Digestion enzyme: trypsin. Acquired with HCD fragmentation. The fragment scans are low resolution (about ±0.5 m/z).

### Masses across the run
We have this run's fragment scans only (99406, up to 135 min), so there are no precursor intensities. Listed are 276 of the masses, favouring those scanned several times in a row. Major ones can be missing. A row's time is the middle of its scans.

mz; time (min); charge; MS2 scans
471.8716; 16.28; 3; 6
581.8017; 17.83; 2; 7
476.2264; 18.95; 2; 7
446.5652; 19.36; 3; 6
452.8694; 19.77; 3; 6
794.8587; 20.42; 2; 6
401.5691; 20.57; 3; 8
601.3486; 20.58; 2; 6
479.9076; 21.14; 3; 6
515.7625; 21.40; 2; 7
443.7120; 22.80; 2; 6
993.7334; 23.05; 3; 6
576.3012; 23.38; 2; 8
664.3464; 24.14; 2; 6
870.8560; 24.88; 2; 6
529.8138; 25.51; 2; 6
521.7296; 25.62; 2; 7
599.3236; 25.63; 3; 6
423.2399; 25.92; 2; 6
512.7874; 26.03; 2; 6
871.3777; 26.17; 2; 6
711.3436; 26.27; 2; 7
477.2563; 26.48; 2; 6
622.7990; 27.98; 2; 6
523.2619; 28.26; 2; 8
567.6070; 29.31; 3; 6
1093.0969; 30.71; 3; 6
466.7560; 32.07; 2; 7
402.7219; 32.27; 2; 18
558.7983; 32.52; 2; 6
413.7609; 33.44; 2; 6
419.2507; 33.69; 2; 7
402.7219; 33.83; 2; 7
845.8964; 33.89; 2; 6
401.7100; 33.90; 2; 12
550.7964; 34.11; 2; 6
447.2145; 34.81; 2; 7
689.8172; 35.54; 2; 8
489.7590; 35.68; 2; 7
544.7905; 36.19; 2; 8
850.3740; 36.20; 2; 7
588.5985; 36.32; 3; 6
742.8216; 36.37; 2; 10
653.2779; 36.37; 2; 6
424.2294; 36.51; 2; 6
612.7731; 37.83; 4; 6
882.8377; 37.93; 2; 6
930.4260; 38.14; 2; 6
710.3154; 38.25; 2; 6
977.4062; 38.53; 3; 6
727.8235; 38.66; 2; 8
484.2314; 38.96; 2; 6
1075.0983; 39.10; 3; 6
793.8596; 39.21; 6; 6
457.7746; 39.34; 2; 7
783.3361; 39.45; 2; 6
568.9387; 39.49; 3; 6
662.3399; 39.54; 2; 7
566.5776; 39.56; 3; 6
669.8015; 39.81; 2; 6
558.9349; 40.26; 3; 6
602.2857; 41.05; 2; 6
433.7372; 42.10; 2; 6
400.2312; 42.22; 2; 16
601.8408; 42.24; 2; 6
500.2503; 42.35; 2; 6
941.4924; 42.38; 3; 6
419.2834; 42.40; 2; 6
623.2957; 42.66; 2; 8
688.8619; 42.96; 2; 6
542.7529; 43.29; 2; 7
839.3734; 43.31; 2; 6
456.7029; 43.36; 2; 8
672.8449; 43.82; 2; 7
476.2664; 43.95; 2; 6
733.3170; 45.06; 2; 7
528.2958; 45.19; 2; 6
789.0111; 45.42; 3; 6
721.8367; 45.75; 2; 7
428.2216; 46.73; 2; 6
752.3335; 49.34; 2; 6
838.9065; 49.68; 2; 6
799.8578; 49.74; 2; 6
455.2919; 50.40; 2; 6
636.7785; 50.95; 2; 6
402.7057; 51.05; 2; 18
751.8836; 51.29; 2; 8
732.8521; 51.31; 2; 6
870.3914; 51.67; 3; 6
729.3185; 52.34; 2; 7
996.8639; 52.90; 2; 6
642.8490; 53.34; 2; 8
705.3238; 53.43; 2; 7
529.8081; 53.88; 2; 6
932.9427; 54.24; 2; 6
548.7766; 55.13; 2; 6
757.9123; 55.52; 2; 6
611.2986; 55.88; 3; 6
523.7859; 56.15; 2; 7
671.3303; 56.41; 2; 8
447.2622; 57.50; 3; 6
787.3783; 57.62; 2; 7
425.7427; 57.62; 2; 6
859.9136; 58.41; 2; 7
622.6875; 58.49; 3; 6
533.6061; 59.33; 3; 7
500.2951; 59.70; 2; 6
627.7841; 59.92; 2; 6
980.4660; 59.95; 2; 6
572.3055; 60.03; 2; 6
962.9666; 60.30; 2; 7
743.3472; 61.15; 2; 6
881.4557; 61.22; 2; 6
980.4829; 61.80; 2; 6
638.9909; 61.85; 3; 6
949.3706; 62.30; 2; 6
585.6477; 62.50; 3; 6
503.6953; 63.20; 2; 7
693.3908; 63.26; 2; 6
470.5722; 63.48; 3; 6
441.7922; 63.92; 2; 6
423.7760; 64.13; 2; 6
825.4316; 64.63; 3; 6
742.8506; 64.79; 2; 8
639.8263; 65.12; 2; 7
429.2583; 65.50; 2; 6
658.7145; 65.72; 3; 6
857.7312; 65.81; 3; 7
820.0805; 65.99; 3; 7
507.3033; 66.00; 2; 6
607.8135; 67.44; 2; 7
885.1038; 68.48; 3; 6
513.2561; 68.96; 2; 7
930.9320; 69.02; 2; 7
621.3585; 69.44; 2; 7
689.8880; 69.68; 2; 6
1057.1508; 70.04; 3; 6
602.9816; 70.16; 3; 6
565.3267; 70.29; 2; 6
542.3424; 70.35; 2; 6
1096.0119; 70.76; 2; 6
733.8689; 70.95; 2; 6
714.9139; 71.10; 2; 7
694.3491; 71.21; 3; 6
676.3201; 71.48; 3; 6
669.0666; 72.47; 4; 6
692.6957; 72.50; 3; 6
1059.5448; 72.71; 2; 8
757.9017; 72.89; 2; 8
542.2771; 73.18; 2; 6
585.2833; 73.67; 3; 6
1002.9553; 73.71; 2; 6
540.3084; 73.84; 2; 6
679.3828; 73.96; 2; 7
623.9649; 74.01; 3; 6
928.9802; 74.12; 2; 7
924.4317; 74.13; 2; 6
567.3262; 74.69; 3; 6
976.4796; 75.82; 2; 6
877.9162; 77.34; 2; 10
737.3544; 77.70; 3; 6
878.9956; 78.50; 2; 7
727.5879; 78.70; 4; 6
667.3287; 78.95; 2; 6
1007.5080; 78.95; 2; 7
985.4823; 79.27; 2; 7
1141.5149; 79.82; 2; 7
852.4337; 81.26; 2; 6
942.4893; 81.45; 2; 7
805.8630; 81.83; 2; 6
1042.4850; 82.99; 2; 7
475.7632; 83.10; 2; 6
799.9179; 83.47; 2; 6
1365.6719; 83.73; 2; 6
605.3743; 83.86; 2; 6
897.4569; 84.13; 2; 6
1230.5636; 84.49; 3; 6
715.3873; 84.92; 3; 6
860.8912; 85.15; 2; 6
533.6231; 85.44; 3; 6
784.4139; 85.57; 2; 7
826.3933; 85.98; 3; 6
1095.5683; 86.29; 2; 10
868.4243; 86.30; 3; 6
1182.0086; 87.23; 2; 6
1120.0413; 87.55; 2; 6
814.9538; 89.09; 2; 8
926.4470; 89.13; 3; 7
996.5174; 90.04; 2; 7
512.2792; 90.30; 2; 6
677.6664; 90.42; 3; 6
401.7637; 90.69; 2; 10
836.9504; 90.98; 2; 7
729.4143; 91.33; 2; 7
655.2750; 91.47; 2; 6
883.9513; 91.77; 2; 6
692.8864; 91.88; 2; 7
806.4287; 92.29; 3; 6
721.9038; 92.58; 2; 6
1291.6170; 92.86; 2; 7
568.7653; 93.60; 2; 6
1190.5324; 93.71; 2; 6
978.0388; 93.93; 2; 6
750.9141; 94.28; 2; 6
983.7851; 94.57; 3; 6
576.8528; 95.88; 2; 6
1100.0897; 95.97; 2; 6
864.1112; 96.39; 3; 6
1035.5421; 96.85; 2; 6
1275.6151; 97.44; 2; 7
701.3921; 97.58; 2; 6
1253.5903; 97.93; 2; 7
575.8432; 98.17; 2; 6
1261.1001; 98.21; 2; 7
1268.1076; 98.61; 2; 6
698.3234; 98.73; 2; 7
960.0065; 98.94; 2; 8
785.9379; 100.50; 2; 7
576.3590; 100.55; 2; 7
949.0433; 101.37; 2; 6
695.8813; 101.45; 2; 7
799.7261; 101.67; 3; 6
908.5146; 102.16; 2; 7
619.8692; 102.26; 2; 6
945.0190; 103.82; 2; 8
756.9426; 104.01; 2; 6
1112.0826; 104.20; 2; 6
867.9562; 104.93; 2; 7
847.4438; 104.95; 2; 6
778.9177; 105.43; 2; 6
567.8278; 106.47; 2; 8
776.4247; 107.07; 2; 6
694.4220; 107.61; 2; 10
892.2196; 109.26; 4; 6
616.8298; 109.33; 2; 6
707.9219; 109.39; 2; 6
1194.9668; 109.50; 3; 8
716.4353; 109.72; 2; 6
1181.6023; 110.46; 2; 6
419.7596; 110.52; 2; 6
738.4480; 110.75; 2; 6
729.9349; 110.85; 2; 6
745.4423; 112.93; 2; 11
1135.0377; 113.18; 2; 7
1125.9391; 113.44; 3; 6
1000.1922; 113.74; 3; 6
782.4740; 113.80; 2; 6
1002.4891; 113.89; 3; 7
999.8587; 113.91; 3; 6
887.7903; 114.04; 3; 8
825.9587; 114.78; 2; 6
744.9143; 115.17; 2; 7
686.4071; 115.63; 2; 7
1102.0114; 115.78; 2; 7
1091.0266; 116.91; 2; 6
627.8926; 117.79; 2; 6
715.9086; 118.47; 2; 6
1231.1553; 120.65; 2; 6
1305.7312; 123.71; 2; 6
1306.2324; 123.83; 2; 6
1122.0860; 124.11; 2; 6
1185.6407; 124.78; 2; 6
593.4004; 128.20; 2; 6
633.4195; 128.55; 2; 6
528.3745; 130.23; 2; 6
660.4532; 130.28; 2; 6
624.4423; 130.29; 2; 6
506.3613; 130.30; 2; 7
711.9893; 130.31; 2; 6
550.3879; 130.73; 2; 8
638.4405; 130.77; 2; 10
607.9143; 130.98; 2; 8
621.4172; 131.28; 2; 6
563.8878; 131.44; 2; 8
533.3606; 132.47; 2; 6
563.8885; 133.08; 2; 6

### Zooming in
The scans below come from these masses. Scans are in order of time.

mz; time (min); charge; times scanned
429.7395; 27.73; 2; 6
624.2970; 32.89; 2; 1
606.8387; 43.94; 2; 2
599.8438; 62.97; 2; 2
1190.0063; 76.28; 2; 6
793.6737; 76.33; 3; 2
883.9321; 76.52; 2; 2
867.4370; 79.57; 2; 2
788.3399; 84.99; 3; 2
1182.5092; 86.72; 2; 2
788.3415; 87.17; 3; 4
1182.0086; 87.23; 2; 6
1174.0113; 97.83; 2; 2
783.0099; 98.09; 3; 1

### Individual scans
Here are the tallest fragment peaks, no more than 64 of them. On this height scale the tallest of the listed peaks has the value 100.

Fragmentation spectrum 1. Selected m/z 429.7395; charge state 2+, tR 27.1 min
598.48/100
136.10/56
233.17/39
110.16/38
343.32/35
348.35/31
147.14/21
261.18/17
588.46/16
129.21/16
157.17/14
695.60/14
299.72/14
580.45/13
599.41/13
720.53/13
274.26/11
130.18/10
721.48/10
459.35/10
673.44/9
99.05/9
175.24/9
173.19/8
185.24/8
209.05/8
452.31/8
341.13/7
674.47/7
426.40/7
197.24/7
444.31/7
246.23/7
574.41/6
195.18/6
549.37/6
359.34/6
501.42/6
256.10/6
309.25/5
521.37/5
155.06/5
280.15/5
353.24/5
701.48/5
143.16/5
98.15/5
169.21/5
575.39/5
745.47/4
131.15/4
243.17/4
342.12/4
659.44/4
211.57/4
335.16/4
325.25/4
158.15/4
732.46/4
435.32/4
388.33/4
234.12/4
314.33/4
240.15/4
Marked peaks:
147.14,y1
246.23,y2
343.32,y3
444.31,y4
501.42,y5
598.48,y6
299.72,y6++
695.60,y7
348.35,y7++
261.18,b2
129.21,y1-H2O
325.25,y3-H2O
426.40,y4-H2O
580.45,y6-H2O
243.17,b2-H2O
233.17,a2
599.41,y6 isotope
Possible sequences:
* YPPGTPVK: confident

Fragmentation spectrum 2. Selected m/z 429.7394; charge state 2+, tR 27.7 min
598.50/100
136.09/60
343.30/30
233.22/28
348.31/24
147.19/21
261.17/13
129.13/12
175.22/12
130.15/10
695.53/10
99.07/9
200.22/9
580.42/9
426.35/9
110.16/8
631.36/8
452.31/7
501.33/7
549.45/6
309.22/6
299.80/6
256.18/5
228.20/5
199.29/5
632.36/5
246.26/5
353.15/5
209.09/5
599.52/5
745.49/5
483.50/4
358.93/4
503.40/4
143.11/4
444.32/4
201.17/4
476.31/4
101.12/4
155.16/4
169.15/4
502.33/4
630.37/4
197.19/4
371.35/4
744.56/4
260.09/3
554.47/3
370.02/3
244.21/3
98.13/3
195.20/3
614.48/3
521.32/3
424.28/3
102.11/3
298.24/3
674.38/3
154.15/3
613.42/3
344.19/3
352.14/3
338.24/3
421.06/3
Same precursor as scan 1. Shared peaks include that scan's y1, y2, y3, y4, y5, y6, y7 and y7++.
Marked peaks:
147.19,y1
246.26,y2
343.30,y3
444.32,y4
501.33,y5
598.50,y6
695.53,y7
348.31,y7++
261.17,b2
613.42,b6
129.13,y1-H2O
228.20,y2-H2O
426.35,y4-H2O
580.42,y6-H2O
233.22,a2
599.52,y6 isotope
Possible sequences:
* YPPGTPVK: confident

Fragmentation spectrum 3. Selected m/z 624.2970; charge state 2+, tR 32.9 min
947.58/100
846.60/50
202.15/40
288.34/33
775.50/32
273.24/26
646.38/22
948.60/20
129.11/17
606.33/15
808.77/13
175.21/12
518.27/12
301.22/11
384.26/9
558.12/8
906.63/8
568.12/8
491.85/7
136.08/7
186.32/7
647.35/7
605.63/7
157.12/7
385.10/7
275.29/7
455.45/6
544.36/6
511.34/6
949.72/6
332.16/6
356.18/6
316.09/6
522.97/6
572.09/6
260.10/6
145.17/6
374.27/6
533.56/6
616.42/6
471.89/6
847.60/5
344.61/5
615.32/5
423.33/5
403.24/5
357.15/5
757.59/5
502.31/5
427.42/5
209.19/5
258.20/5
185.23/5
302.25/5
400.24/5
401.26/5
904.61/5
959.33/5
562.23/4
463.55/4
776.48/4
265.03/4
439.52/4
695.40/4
Marked peaks:
175.21,y1
288.34,y2
403.24,y3
518.27,y4
646.38,y5
775.50,y6
846.60,y7
947.58,y8
145.17,b2
202.15,b3
301.22,b4
157.12,y1-H2O
384.26,b5-H2O
455.45,b6-H2O
273.24,a4
374.27,a5
647.35,y5 isotope
776.48,y6 isotope
847.60,y7 isotope
948.60,y8 isotope
Possible sequences:
* SGGVTAEQDDLR: confident

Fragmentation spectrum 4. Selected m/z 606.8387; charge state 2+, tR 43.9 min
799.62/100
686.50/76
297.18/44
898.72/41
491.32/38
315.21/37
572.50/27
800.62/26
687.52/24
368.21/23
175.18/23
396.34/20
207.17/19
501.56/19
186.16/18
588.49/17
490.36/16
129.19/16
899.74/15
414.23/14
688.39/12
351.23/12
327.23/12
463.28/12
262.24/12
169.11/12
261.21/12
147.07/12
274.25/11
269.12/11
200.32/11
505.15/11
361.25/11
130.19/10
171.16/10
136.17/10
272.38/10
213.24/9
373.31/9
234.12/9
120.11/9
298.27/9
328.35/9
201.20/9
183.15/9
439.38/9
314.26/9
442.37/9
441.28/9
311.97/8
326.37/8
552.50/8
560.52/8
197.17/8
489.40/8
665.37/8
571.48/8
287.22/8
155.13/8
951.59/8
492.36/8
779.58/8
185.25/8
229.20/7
Marked peaks:
175.18,y1
274.25,y2
373.31,y3
501.56,y4
572.50,y5
686.50,y6
799.62,y7
898.72,y8
315.21,b3
414.23,b4
169.11,b2-H2O
297.18,b3-H2O
396.34,b4-H2O
287.22,a3
687.52,y6 isotope
800.62,y7 isotope
899.74,y8 isotope
Possible sequences:
* EGQVLNAQVVR: confident

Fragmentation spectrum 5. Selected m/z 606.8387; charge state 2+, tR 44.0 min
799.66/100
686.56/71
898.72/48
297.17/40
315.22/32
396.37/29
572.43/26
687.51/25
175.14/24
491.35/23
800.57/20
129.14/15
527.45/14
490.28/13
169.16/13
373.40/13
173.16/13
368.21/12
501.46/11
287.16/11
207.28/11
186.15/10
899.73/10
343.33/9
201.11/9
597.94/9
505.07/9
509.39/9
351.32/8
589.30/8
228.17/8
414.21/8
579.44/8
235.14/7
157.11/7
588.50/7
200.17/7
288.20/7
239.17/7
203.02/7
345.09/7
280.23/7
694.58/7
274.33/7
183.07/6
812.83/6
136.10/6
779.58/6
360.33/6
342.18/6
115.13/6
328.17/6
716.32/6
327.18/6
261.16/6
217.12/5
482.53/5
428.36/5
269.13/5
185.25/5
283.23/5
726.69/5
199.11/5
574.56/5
The same precursor as scan 4 and at about the same time. Shared peaks include that scan's y1, y2, y3, y4, y5, y6, y7 and y8.
Marked peaks:
175.14,y1
274.33,y2
373.40,y3
501.46,y4
572.43,y5
686.56,y6
799.66,y7
898.72,y8
315.22,b3
414.21,b4
527.45,b5
169.16,b2-H2O
297.17,b3-H2O
396.37,b4-H2O
509.39,b5-H2O
694.58,b7-H2O
287.16,a3 or y5++
597.94,prec-H2O++
687.51,y6 isotope
800.57,y7 isotope
899.73,y8 isotope
Possible sequences:
* EGQVLNAQVVR: confident

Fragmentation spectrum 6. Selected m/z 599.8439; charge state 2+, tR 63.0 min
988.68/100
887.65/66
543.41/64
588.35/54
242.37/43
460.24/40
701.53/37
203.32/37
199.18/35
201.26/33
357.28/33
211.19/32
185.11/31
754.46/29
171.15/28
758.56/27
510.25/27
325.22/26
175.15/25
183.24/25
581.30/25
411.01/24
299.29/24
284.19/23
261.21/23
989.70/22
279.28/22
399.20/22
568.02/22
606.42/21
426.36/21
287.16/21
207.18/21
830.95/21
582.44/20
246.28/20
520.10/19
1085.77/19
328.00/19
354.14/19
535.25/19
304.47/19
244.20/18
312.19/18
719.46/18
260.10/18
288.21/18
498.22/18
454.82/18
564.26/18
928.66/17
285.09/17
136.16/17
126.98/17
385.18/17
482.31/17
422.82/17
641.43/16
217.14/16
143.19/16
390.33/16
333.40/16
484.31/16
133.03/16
Marked peaks:
175.15,y1
246.28,y2
460.24,y4
588.35,y5
701.53,y6
887.65,y8
988.68,y9
1085.77,y10
543.41,y10++
211.19,b2
312.19,b3
498.22,b5
183.24,a2
284.19,a3
989.70,y9 isotope
Possible sequences:
* LPTGELQTLAR: confident

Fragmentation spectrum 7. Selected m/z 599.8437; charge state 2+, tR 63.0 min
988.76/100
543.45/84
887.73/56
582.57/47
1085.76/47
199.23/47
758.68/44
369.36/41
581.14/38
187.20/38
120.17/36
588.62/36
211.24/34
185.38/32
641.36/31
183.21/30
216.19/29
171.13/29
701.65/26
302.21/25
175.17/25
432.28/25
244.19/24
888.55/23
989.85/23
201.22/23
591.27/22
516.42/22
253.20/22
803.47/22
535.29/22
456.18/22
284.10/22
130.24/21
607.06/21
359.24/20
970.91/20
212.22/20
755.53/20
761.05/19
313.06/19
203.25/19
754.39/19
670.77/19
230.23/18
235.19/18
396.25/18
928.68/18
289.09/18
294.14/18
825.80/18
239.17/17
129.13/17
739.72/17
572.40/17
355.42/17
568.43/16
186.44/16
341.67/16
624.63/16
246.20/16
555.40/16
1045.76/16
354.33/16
Same precursor as scan 6 and at about the same time. Shared peaks include scan 6's y1, y2, y5, y6, y8, y9, y10 and y10++.
Marked peaks:
175.17,y1
246.20,y2
359.24,y3
588.62,y5
701.65,y6
887.73,y8
988.76,y9
1085.76,y10
543.45,y10++
211.24,b2
369.36,b4
739.72,b7
183.21,a2
591.27,prec-H2O++
888.55,y8 isotope
989.85,y9 isotope
Possible sequences:
* LPTGELQTLAR: confident

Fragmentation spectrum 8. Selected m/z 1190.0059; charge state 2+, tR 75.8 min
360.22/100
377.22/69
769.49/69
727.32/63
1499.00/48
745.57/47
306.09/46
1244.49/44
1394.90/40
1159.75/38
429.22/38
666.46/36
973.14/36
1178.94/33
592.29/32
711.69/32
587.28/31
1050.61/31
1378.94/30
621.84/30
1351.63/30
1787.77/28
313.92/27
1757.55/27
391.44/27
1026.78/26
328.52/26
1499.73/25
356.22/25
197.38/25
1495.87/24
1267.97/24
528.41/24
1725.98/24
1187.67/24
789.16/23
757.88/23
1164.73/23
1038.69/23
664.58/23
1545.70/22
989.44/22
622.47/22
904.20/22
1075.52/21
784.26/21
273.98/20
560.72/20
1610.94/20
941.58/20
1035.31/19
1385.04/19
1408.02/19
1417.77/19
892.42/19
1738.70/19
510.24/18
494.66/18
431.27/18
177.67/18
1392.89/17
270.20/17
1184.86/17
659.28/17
Marked peaks:
306.09,y2
377.22,y3
666.46,y6
1187.67,y11
1244.49,y12
1787.77,y17
592.29,b5
431.27,y4-NH3
360.22,b3-H2O
Possible sequences:
* YTLVDPQGNFGSM[Oxidation]DGDM[Oxidation]AAAMR: fairly confident

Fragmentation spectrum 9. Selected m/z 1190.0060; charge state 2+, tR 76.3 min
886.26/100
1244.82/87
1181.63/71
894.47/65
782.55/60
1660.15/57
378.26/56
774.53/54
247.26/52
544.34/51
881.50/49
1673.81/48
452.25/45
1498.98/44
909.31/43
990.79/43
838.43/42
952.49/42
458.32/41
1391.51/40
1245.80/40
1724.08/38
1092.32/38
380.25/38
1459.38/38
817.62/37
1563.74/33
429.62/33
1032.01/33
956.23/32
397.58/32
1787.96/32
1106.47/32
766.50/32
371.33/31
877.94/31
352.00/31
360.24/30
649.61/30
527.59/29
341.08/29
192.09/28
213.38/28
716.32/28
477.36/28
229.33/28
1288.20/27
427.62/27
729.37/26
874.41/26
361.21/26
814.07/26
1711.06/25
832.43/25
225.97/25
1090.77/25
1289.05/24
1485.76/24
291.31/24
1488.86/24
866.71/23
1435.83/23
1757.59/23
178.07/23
Marked peaks:
838.43,y8
1391.51,y13
1787.96,y17
894.47,y17++
378.26,b3
477.36,b4
817.62,b7
874.41,b8
247.26,b2-H2O
360.24,b3-H2O or y3-NH3
Possible sequences:
* YTLVDPQGNFGSM[Oxidation]DGDM[Oxidation]AAAMR: tentative
* YTLVDPQGNFGSM[Oxidation]DGDMAAAM[Oxidation]R: doubtful
Too few site-determining ions to place the modification firmly.

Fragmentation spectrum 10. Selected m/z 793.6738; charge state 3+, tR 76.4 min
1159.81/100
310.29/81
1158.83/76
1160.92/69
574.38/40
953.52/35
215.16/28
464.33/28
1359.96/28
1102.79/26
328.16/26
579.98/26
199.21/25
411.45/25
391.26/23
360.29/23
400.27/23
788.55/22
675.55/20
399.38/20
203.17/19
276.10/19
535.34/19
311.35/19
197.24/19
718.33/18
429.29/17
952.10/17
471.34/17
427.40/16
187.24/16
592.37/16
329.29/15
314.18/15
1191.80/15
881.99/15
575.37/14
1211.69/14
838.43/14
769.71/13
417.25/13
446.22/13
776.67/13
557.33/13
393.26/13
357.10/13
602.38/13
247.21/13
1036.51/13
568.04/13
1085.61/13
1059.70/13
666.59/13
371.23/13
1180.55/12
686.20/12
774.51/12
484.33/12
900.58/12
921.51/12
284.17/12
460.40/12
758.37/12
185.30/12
Marked peaks:
393.26,y3
197.24,y3++
464.33,y4
535.34,y5
666.59,y6
391.26,y7++
838.43,y8
953.52,y9
952.10,y18++
592.37,b5
446.22,y4-H2O
247.21,b2-H2O
360.29,b3-H2O
574.38,b5-H2O
575.37,b5-H2O isotope
Possible sequences:
* YTLVDPQGNFGSM[Oxidation]DGDMAAAM[Oxidation]R: fairly confident

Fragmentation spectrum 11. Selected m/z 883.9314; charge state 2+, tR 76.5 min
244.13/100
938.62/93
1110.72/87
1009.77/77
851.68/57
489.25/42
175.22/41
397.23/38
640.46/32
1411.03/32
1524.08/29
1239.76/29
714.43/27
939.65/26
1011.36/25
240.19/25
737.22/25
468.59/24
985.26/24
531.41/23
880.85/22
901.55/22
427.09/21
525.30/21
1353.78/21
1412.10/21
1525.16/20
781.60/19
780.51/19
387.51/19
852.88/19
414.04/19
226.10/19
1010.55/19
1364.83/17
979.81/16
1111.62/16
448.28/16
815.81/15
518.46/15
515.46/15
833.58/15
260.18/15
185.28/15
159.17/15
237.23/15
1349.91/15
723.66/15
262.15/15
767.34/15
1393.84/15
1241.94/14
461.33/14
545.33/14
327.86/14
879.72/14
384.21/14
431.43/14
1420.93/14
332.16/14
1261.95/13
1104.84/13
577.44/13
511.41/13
Marked peaks:
175.22,y1
387.51,y3
780.51,y6
851.68,y7
938.62,y8
1009.77,y9
1110.72,y10
1239.76,y11
1353.78,y12
1411.03,y13
1524.08,y14
244.13,b2
833.58,y7-H2O
1393.84,y13-NH3
226.10,b2-H2O
397.23,b4-NH3
511.41,b5-NH3
640.46,b6-NH3
939.65,y8 isotope
1111.62,y10 isotope
1412.10,y13 isotope
1525.16,y14 isotope
Possible sequences:
* DQLGNETASATYELVR: confident

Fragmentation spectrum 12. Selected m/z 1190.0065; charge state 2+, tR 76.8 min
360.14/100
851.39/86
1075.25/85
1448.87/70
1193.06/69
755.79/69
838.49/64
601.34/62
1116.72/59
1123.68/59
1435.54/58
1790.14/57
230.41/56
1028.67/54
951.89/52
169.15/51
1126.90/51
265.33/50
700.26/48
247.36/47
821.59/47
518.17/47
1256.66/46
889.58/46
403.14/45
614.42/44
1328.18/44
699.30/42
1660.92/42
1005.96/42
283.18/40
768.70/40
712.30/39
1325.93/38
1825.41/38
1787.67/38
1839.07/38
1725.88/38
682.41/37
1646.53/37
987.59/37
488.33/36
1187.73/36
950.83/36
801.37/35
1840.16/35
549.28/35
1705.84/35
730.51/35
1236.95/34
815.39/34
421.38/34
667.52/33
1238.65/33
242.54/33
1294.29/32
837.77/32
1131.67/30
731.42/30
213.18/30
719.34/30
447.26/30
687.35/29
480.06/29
Marked peaks:
838.49,y8
1187.73,y11
1787.67,y17
265.33,b2
447.26,y4-NH3
687.35,y13-H2O++
247.36,b2-H2O
Possible sequences:
* YTLVDPQGNFGSM[Oxidation]DGDMAAAM[Oxidation]R: doubtful
* YTLVDPQGNFGSM[Oxidation]DGDM[Oxidation]AAAMR: doubtful
* YTLVDPQGNFGSMDGDM[Oxidation]AAAM[Oxidation]R: doubtful
Too few site-determining ions to place the modification firmly.

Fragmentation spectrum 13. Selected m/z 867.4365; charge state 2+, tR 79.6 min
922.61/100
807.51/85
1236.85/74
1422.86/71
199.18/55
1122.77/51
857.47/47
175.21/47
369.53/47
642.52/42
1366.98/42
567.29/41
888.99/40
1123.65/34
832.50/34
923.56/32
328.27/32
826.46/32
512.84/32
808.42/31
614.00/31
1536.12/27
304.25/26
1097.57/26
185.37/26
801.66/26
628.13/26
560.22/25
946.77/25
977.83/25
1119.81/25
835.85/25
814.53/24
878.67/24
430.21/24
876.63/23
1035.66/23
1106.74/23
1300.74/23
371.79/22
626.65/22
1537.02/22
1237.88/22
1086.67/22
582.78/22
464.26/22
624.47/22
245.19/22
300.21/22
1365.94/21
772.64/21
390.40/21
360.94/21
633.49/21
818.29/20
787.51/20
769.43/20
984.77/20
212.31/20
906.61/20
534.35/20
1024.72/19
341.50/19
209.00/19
Marked peaks:
175.21,y1
304.25,y2
807.51,y6
922.61,y7
1035.66,y8
1122.77,y9
1236.85,y10
1365.94,y11
1422.86,y12
1536.12,y13
818.29,y14++
199.18,b2
369.53,b4
341.50,a4
808.42,y6 isotope
923.56,y7 isotope
1123.65,y9 isotope
1237.88,y10 isotope
1537.02,y13 isotope
Possible sequences:
* VVLGENSIDFEQVER: confident

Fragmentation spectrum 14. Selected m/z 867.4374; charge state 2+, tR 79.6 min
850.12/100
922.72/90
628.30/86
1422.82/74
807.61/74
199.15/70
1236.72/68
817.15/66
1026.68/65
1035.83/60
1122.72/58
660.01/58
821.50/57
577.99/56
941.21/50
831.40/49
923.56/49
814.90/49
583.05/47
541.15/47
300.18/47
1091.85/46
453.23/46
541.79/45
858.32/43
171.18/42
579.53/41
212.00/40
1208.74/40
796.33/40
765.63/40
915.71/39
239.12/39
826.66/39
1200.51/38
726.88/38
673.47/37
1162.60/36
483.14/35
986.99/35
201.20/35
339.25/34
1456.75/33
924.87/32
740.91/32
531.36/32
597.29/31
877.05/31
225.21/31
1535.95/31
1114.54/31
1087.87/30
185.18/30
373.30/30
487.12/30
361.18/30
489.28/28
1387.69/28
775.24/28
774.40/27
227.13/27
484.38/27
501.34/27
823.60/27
The same precursor as scan 13 and at about the same time. The peaks in common include scan 13's b2, y6, y7, y8, y9, y10, y12 and y13.
Marked peaks:
531.36,y4
807.61,y6
922.72,y7
1035.83,y8
1122.72,y9
1236.72,y10
1422.82,y12
1535.95,y13
199.15,b2
171.18,a2
858.32,prec-H2O++
923.56,y7 isotope
Possible sequences:
* VVLGENSIDFEQVER: confident

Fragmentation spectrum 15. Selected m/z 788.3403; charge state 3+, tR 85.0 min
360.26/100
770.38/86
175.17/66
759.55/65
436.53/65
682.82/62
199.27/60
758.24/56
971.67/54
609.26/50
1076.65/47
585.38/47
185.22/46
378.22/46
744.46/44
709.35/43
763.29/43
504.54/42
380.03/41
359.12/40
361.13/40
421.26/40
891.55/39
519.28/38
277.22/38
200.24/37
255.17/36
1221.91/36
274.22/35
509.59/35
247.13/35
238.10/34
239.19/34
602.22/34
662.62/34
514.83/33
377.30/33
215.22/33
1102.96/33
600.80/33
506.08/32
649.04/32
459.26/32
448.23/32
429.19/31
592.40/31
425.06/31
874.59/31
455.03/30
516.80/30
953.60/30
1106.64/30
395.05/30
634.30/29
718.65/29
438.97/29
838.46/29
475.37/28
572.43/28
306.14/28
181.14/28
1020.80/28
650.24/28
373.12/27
Against scan 8, this peptide measures about 16.00 Da lighter. The peaks in common include that scan's b5, y2 and y3.
Marked peaks:
175.17,y1
306.14,y2
377.30,y3
448.23,y4
519.28,y5
838.46,y8
953.60,y9
378.22,b3
592.40,b5
874.59,b8
763.29,b14++
Possible sequences:
* YTLVDPQGNFGSMDGDM[Oxidation]AAAMR: leaning
* YTLVDPQGNFGSM[Oxidation]DGDMAAAMR: doubtful
Too few site-determining ions to place the modification firmly.

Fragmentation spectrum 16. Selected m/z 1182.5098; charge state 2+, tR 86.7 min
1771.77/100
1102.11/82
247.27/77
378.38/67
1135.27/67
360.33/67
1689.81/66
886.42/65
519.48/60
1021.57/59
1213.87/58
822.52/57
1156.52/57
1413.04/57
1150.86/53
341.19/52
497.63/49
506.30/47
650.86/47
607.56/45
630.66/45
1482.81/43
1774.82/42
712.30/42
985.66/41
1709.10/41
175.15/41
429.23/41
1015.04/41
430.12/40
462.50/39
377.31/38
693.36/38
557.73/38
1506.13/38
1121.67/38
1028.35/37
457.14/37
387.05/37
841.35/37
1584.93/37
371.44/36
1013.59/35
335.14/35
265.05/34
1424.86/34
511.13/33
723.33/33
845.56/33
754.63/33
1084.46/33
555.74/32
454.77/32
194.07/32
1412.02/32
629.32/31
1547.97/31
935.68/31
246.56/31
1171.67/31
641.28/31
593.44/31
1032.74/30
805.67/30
Marked peaks:
175.15,y1
377.31,y3
519.48,y5
822.52,y8
1084.46,y10
1171.67,y11
1771.77,y17
886.42,y17++
378.38,b3
805.67,y8-NH3
247.27,b2-H2O
Possible sequences:
* YTLVDPQGNFGSM[Oxidation]DGDMAAAMR at M+1: leaning
* YTLVDPQGNFGSMDGDM[Oxidation]AAAMR at M+1: doubtful
Too few site-determining ions to place the modification firmly.

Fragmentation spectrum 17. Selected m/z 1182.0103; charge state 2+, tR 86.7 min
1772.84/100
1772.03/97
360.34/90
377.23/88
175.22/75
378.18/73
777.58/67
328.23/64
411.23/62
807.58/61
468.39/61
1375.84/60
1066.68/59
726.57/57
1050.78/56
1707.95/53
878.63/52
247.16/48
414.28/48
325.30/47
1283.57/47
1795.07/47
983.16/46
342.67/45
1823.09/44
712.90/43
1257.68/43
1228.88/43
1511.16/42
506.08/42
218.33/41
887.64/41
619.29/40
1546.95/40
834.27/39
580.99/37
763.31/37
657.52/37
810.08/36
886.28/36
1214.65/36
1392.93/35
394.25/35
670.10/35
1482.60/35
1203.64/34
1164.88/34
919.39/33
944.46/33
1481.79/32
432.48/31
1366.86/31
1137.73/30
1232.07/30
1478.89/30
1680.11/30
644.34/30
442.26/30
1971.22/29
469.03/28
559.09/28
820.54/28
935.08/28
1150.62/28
Marked peaks:
175.22,y1
377.23,y3
1375.84,y13
1546.95,y15
1772.03,y17
935.08,y18-H2O++
247.16,b2-H2O
1772.84,y17 isotope
Possible sequences:
* YTLVDPQGNFGSM[Oxidation]DGDMAAAMR: tentative
* YTLVDPQGNFGSMDGDM[Oxidation]AAAMR: doubtful
Too few site-determining ions to place the modification firmly.

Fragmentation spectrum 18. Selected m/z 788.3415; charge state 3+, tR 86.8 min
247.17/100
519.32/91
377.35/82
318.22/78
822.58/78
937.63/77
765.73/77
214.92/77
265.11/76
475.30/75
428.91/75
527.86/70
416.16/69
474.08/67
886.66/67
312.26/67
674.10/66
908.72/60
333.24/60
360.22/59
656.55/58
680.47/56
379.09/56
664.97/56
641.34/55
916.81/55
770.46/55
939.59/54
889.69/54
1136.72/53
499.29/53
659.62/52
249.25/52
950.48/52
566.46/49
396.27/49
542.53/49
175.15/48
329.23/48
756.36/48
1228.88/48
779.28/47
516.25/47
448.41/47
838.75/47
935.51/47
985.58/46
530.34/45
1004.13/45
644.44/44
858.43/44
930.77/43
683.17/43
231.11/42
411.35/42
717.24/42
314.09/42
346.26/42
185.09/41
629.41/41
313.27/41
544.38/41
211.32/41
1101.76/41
Against scan 10, the neutral mass is about 16.00 Da lighter. Shifted by that mass: scan 10's y3 to 377.35, y4 to 448.41, y5 to 519.32, y8 to 822.58, y9 to 937.63.
Marked peaks:
175.15,y1
377.35,y3
448.41,y4
519.32,y5
822.58,y8
937.63,y9
886.66,y17++
Possible sequences:
* YTLVDPQGNFGSM[Oxidation]DGDMAAAMR: fairly confident
* YTLVDPQGNFGSMDGDM[Oxidation]AAAMR: doubtful
Too few site-determining ions to place the modification firmly.

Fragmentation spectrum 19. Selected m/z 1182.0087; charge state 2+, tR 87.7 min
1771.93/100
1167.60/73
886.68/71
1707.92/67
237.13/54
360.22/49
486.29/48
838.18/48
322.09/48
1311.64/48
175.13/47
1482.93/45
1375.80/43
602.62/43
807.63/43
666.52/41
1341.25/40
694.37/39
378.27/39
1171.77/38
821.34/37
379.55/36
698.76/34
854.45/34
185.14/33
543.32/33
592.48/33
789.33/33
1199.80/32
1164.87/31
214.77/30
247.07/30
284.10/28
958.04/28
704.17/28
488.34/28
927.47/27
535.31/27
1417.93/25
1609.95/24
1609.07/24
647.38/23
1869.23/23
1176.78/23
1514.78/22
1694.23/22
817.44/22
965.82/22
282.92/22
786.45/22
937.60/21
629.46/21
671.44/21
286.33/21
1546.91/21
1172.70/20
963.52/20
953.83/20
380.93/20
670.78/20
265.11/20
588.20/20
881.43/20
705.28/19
Against scan 8, the neutral mass is about 15.99 Da lighter. Shared peaks include scan 8's b5 and y6. Shifted by that mass: that scan's y11 to 1171.77, y17 to 1771.93.
Marked peaks:
175.13,y1
322.09,y2
535.31,y5
666.52,y6
1171.77,y11
1375.80,y13
1546.91,y15
1771.93,y17
886.68,y17++
265.11,b2
378.27,b3
592.48,b5
817.44,b7
247.07,b2-H2O
360.22,b3-H2O
671.44,b6-H2O
237.13,a2
838.18,y16++ or y8
1172.70,y11 isotope
Possible sequences:
* YTLVDPQGNFGSMDGDMAAAM[Oxidation]R: fairly confident

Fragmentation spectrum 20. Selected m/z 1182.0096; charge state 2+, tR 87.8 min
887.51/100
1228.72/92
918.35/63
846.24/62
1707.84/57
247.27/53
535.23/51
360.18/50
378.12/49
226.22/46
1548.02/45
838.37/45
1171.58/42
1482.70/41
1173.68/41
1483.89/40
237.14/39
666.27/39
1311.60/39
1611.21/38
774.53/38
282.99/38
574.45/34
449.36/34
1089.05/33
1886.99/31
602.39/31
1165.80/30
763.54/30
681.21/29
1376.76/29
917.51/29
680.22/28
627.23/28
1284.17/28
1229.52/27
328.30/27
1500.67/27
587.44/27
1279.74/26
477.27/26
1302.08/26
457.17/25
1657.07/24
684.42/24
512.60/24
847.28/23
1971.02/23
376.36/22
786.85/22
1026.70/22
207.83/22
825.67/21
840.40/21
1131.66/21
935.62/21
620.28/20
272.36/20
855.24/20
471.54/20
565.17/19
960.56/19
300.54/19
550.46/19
Same precursor as scan 19 and at about the same time. Recurring here: scan 19's b3, y5, y6 and y11.
Marked peaks:
535.23,y5
666.27,y6
838.37,y8
1171.58,y11
1228.72,y12
1886.99,y18
378.12,b3
477.27,b4
1279.74,b12
1971.02,b19
360.18,b3-H2O
237.14,a2
449.36,a4
960.56,a9
Possible sequences:
* YTLVDPQGNFGSMDGDMAAAM[Oxidation]R: fairly confident

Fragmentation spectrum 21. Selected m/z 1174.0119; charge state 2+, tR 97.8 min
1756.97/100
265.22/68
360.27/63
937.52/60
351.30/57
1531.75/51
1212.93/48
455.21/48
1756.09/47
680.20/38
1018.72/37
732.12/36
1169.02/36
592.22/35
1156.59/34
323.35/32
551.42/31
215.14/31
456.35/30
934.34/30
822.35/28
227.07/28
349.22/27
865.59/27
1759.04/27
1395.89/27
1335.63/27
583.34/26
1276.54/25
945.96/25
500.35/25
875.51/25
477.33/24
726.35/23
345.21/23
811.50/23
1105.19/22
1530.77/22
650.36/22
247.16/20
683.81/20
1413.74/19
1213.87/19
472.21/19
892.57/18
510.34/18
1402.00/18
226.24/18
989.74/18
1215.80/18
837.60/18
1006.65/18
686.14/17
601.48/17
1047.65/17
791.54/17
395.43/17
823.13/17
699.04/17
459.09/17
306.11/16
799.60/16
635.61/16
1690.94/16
Against scan 19, the neutral mass is about 15.99 Da lighter. The peaks in common include that scan's b2 and b5. Moved by the same mass: scan 19's y2 to 306.11, y6 to 650.36, y15 to 1530.77, y17 to 1756.09.
Marked peaks:
306.11,y2
650.36,y6
822.35,y8
937.52,y9
680.20,y13++
1530.77,y15
1756.09,y17
265.22,b2
477.33,b4
592.22,b5
247.16,b2-H2O
360.27,b3-H2O
799.60,b7-H2O
Possible sequences:
* YTLVDPQGNFGSMDGDMAAAMR: fairly confident

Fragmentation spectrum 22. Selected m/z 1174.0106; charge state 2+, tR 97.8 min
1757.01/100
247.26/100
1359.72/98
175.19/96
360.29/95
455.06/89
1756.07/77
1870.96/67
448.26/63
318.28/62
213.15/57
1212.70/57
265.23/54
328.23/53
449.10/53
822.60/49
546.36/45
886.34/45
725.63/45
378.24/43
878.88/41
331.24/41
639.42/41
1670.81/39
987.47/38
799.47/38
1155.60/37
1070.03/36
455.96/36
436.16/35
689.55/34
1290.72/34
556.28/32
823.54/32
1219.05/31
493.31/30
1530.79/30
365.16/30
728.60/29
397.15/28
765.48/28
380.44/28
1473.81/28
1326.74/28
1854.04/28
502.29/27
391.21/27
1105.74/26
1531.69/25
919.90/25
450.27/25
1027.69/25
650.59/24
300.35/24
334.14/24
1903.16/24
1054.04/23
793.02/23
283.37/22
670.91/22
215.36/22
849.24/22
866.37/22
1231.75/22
The same precursor as scan 21 and at about the same time. Recurring here: scan 21's b2, y6, y8, y15 and y17.
Marked peaks:
175.19,y1
448.26,y4
650.59,y6
765.48,y7
822.60,y8
1155.60,y11
1212.70,y12
1359.72,y13
1473.81,y14
1530.79,y15
1756.07,y17
1870.96,y18
265.23,b2
378.24,b3
689.55,b6
502.29,y5-NH3
728.60,y14-H2O++
247.26,b2-H2O
360.29,b3-H2O
799.47,b7-H2O
823.54,y8 isotope
1531.69,y15 isotope
1757.01,y17 isotope
Possible sequences:
* YTLVDPQGNFGSMDGDMAAAMR: confident

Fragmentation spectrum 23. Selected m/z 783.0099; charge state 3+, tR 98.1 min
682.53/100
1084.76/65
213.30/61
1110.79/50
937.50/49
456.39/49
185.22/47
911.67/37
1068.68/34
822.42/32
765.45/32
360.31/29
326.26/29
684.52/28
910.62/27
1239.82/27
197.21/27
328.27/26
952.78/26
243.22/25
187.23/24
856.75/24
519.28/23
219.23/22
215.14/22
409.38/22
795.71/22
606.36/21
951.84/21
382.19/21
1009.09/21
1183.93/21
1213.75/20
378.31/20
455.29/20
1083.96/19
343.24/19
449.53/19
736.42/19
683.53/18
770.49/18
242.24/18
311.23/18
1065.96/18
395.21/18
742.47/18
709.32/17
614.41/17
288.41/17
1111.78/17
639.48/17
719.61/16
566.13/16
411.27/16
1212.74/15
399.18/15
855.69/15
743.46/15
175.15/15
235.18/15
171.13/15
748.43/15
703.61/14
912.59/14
The same neutral mass as scan 22, at another charge and at about the same time. Shared peaks include scan 22's b3, y1, y7 and y8.
Marked peaks:
175.15,y1
519.28,y5
765.45,y7
822.42,y8
937.50,y9
1068.68,y10
378.31,b3
748.43,y7-NH3
360.31,b3-H2O or y3-NH3
Possible sequences:
* YTLVDPQGNFGSMDGDMAAAMR: fairly confident

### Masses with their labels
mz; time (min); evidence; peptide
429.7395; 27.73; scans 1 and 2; YPPGTPVK
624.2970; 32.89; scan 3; SGGVTAEQDDLR
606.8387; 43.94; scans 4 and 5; EGQVLNAQVVR
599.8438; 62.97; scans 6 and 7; LPTGELQTLAR
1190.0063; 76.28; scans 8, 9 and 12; YTLVDPQGNFGSM[Oxidation]DGDM[Oxidation]AAAMR
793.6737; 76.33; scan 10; YTLVDPQGNFGSM[Oxidation]DGDMAAAM[Oxidation]R
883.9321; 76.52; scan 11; DQLGNETASATYELVR
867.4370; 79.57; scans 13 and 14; VVLGENSIDFEQVER
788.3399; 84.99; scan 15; YTLVDPQGNFGSMDGDM[Oxidation]AAAMR (site uncertain)
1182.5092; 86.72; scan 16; YTLVDPQGNFGSM[Oxidation]DGDMAAAMR at M+1 (site uncertain)
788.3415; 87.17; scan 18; YTLVDPQGNFGSM[Oxidation]DGDMAAAMR (site uncertain)
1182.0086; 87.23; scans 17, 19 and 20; YTLVDPQGNFGSMDGDMAAAM[Oxidation]R
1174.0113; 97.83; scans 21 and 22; YTLVDPQGNFGSMDGDMAAAMR
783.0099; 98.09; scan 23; YTLVDPQGNFGSMDGDMAAAMR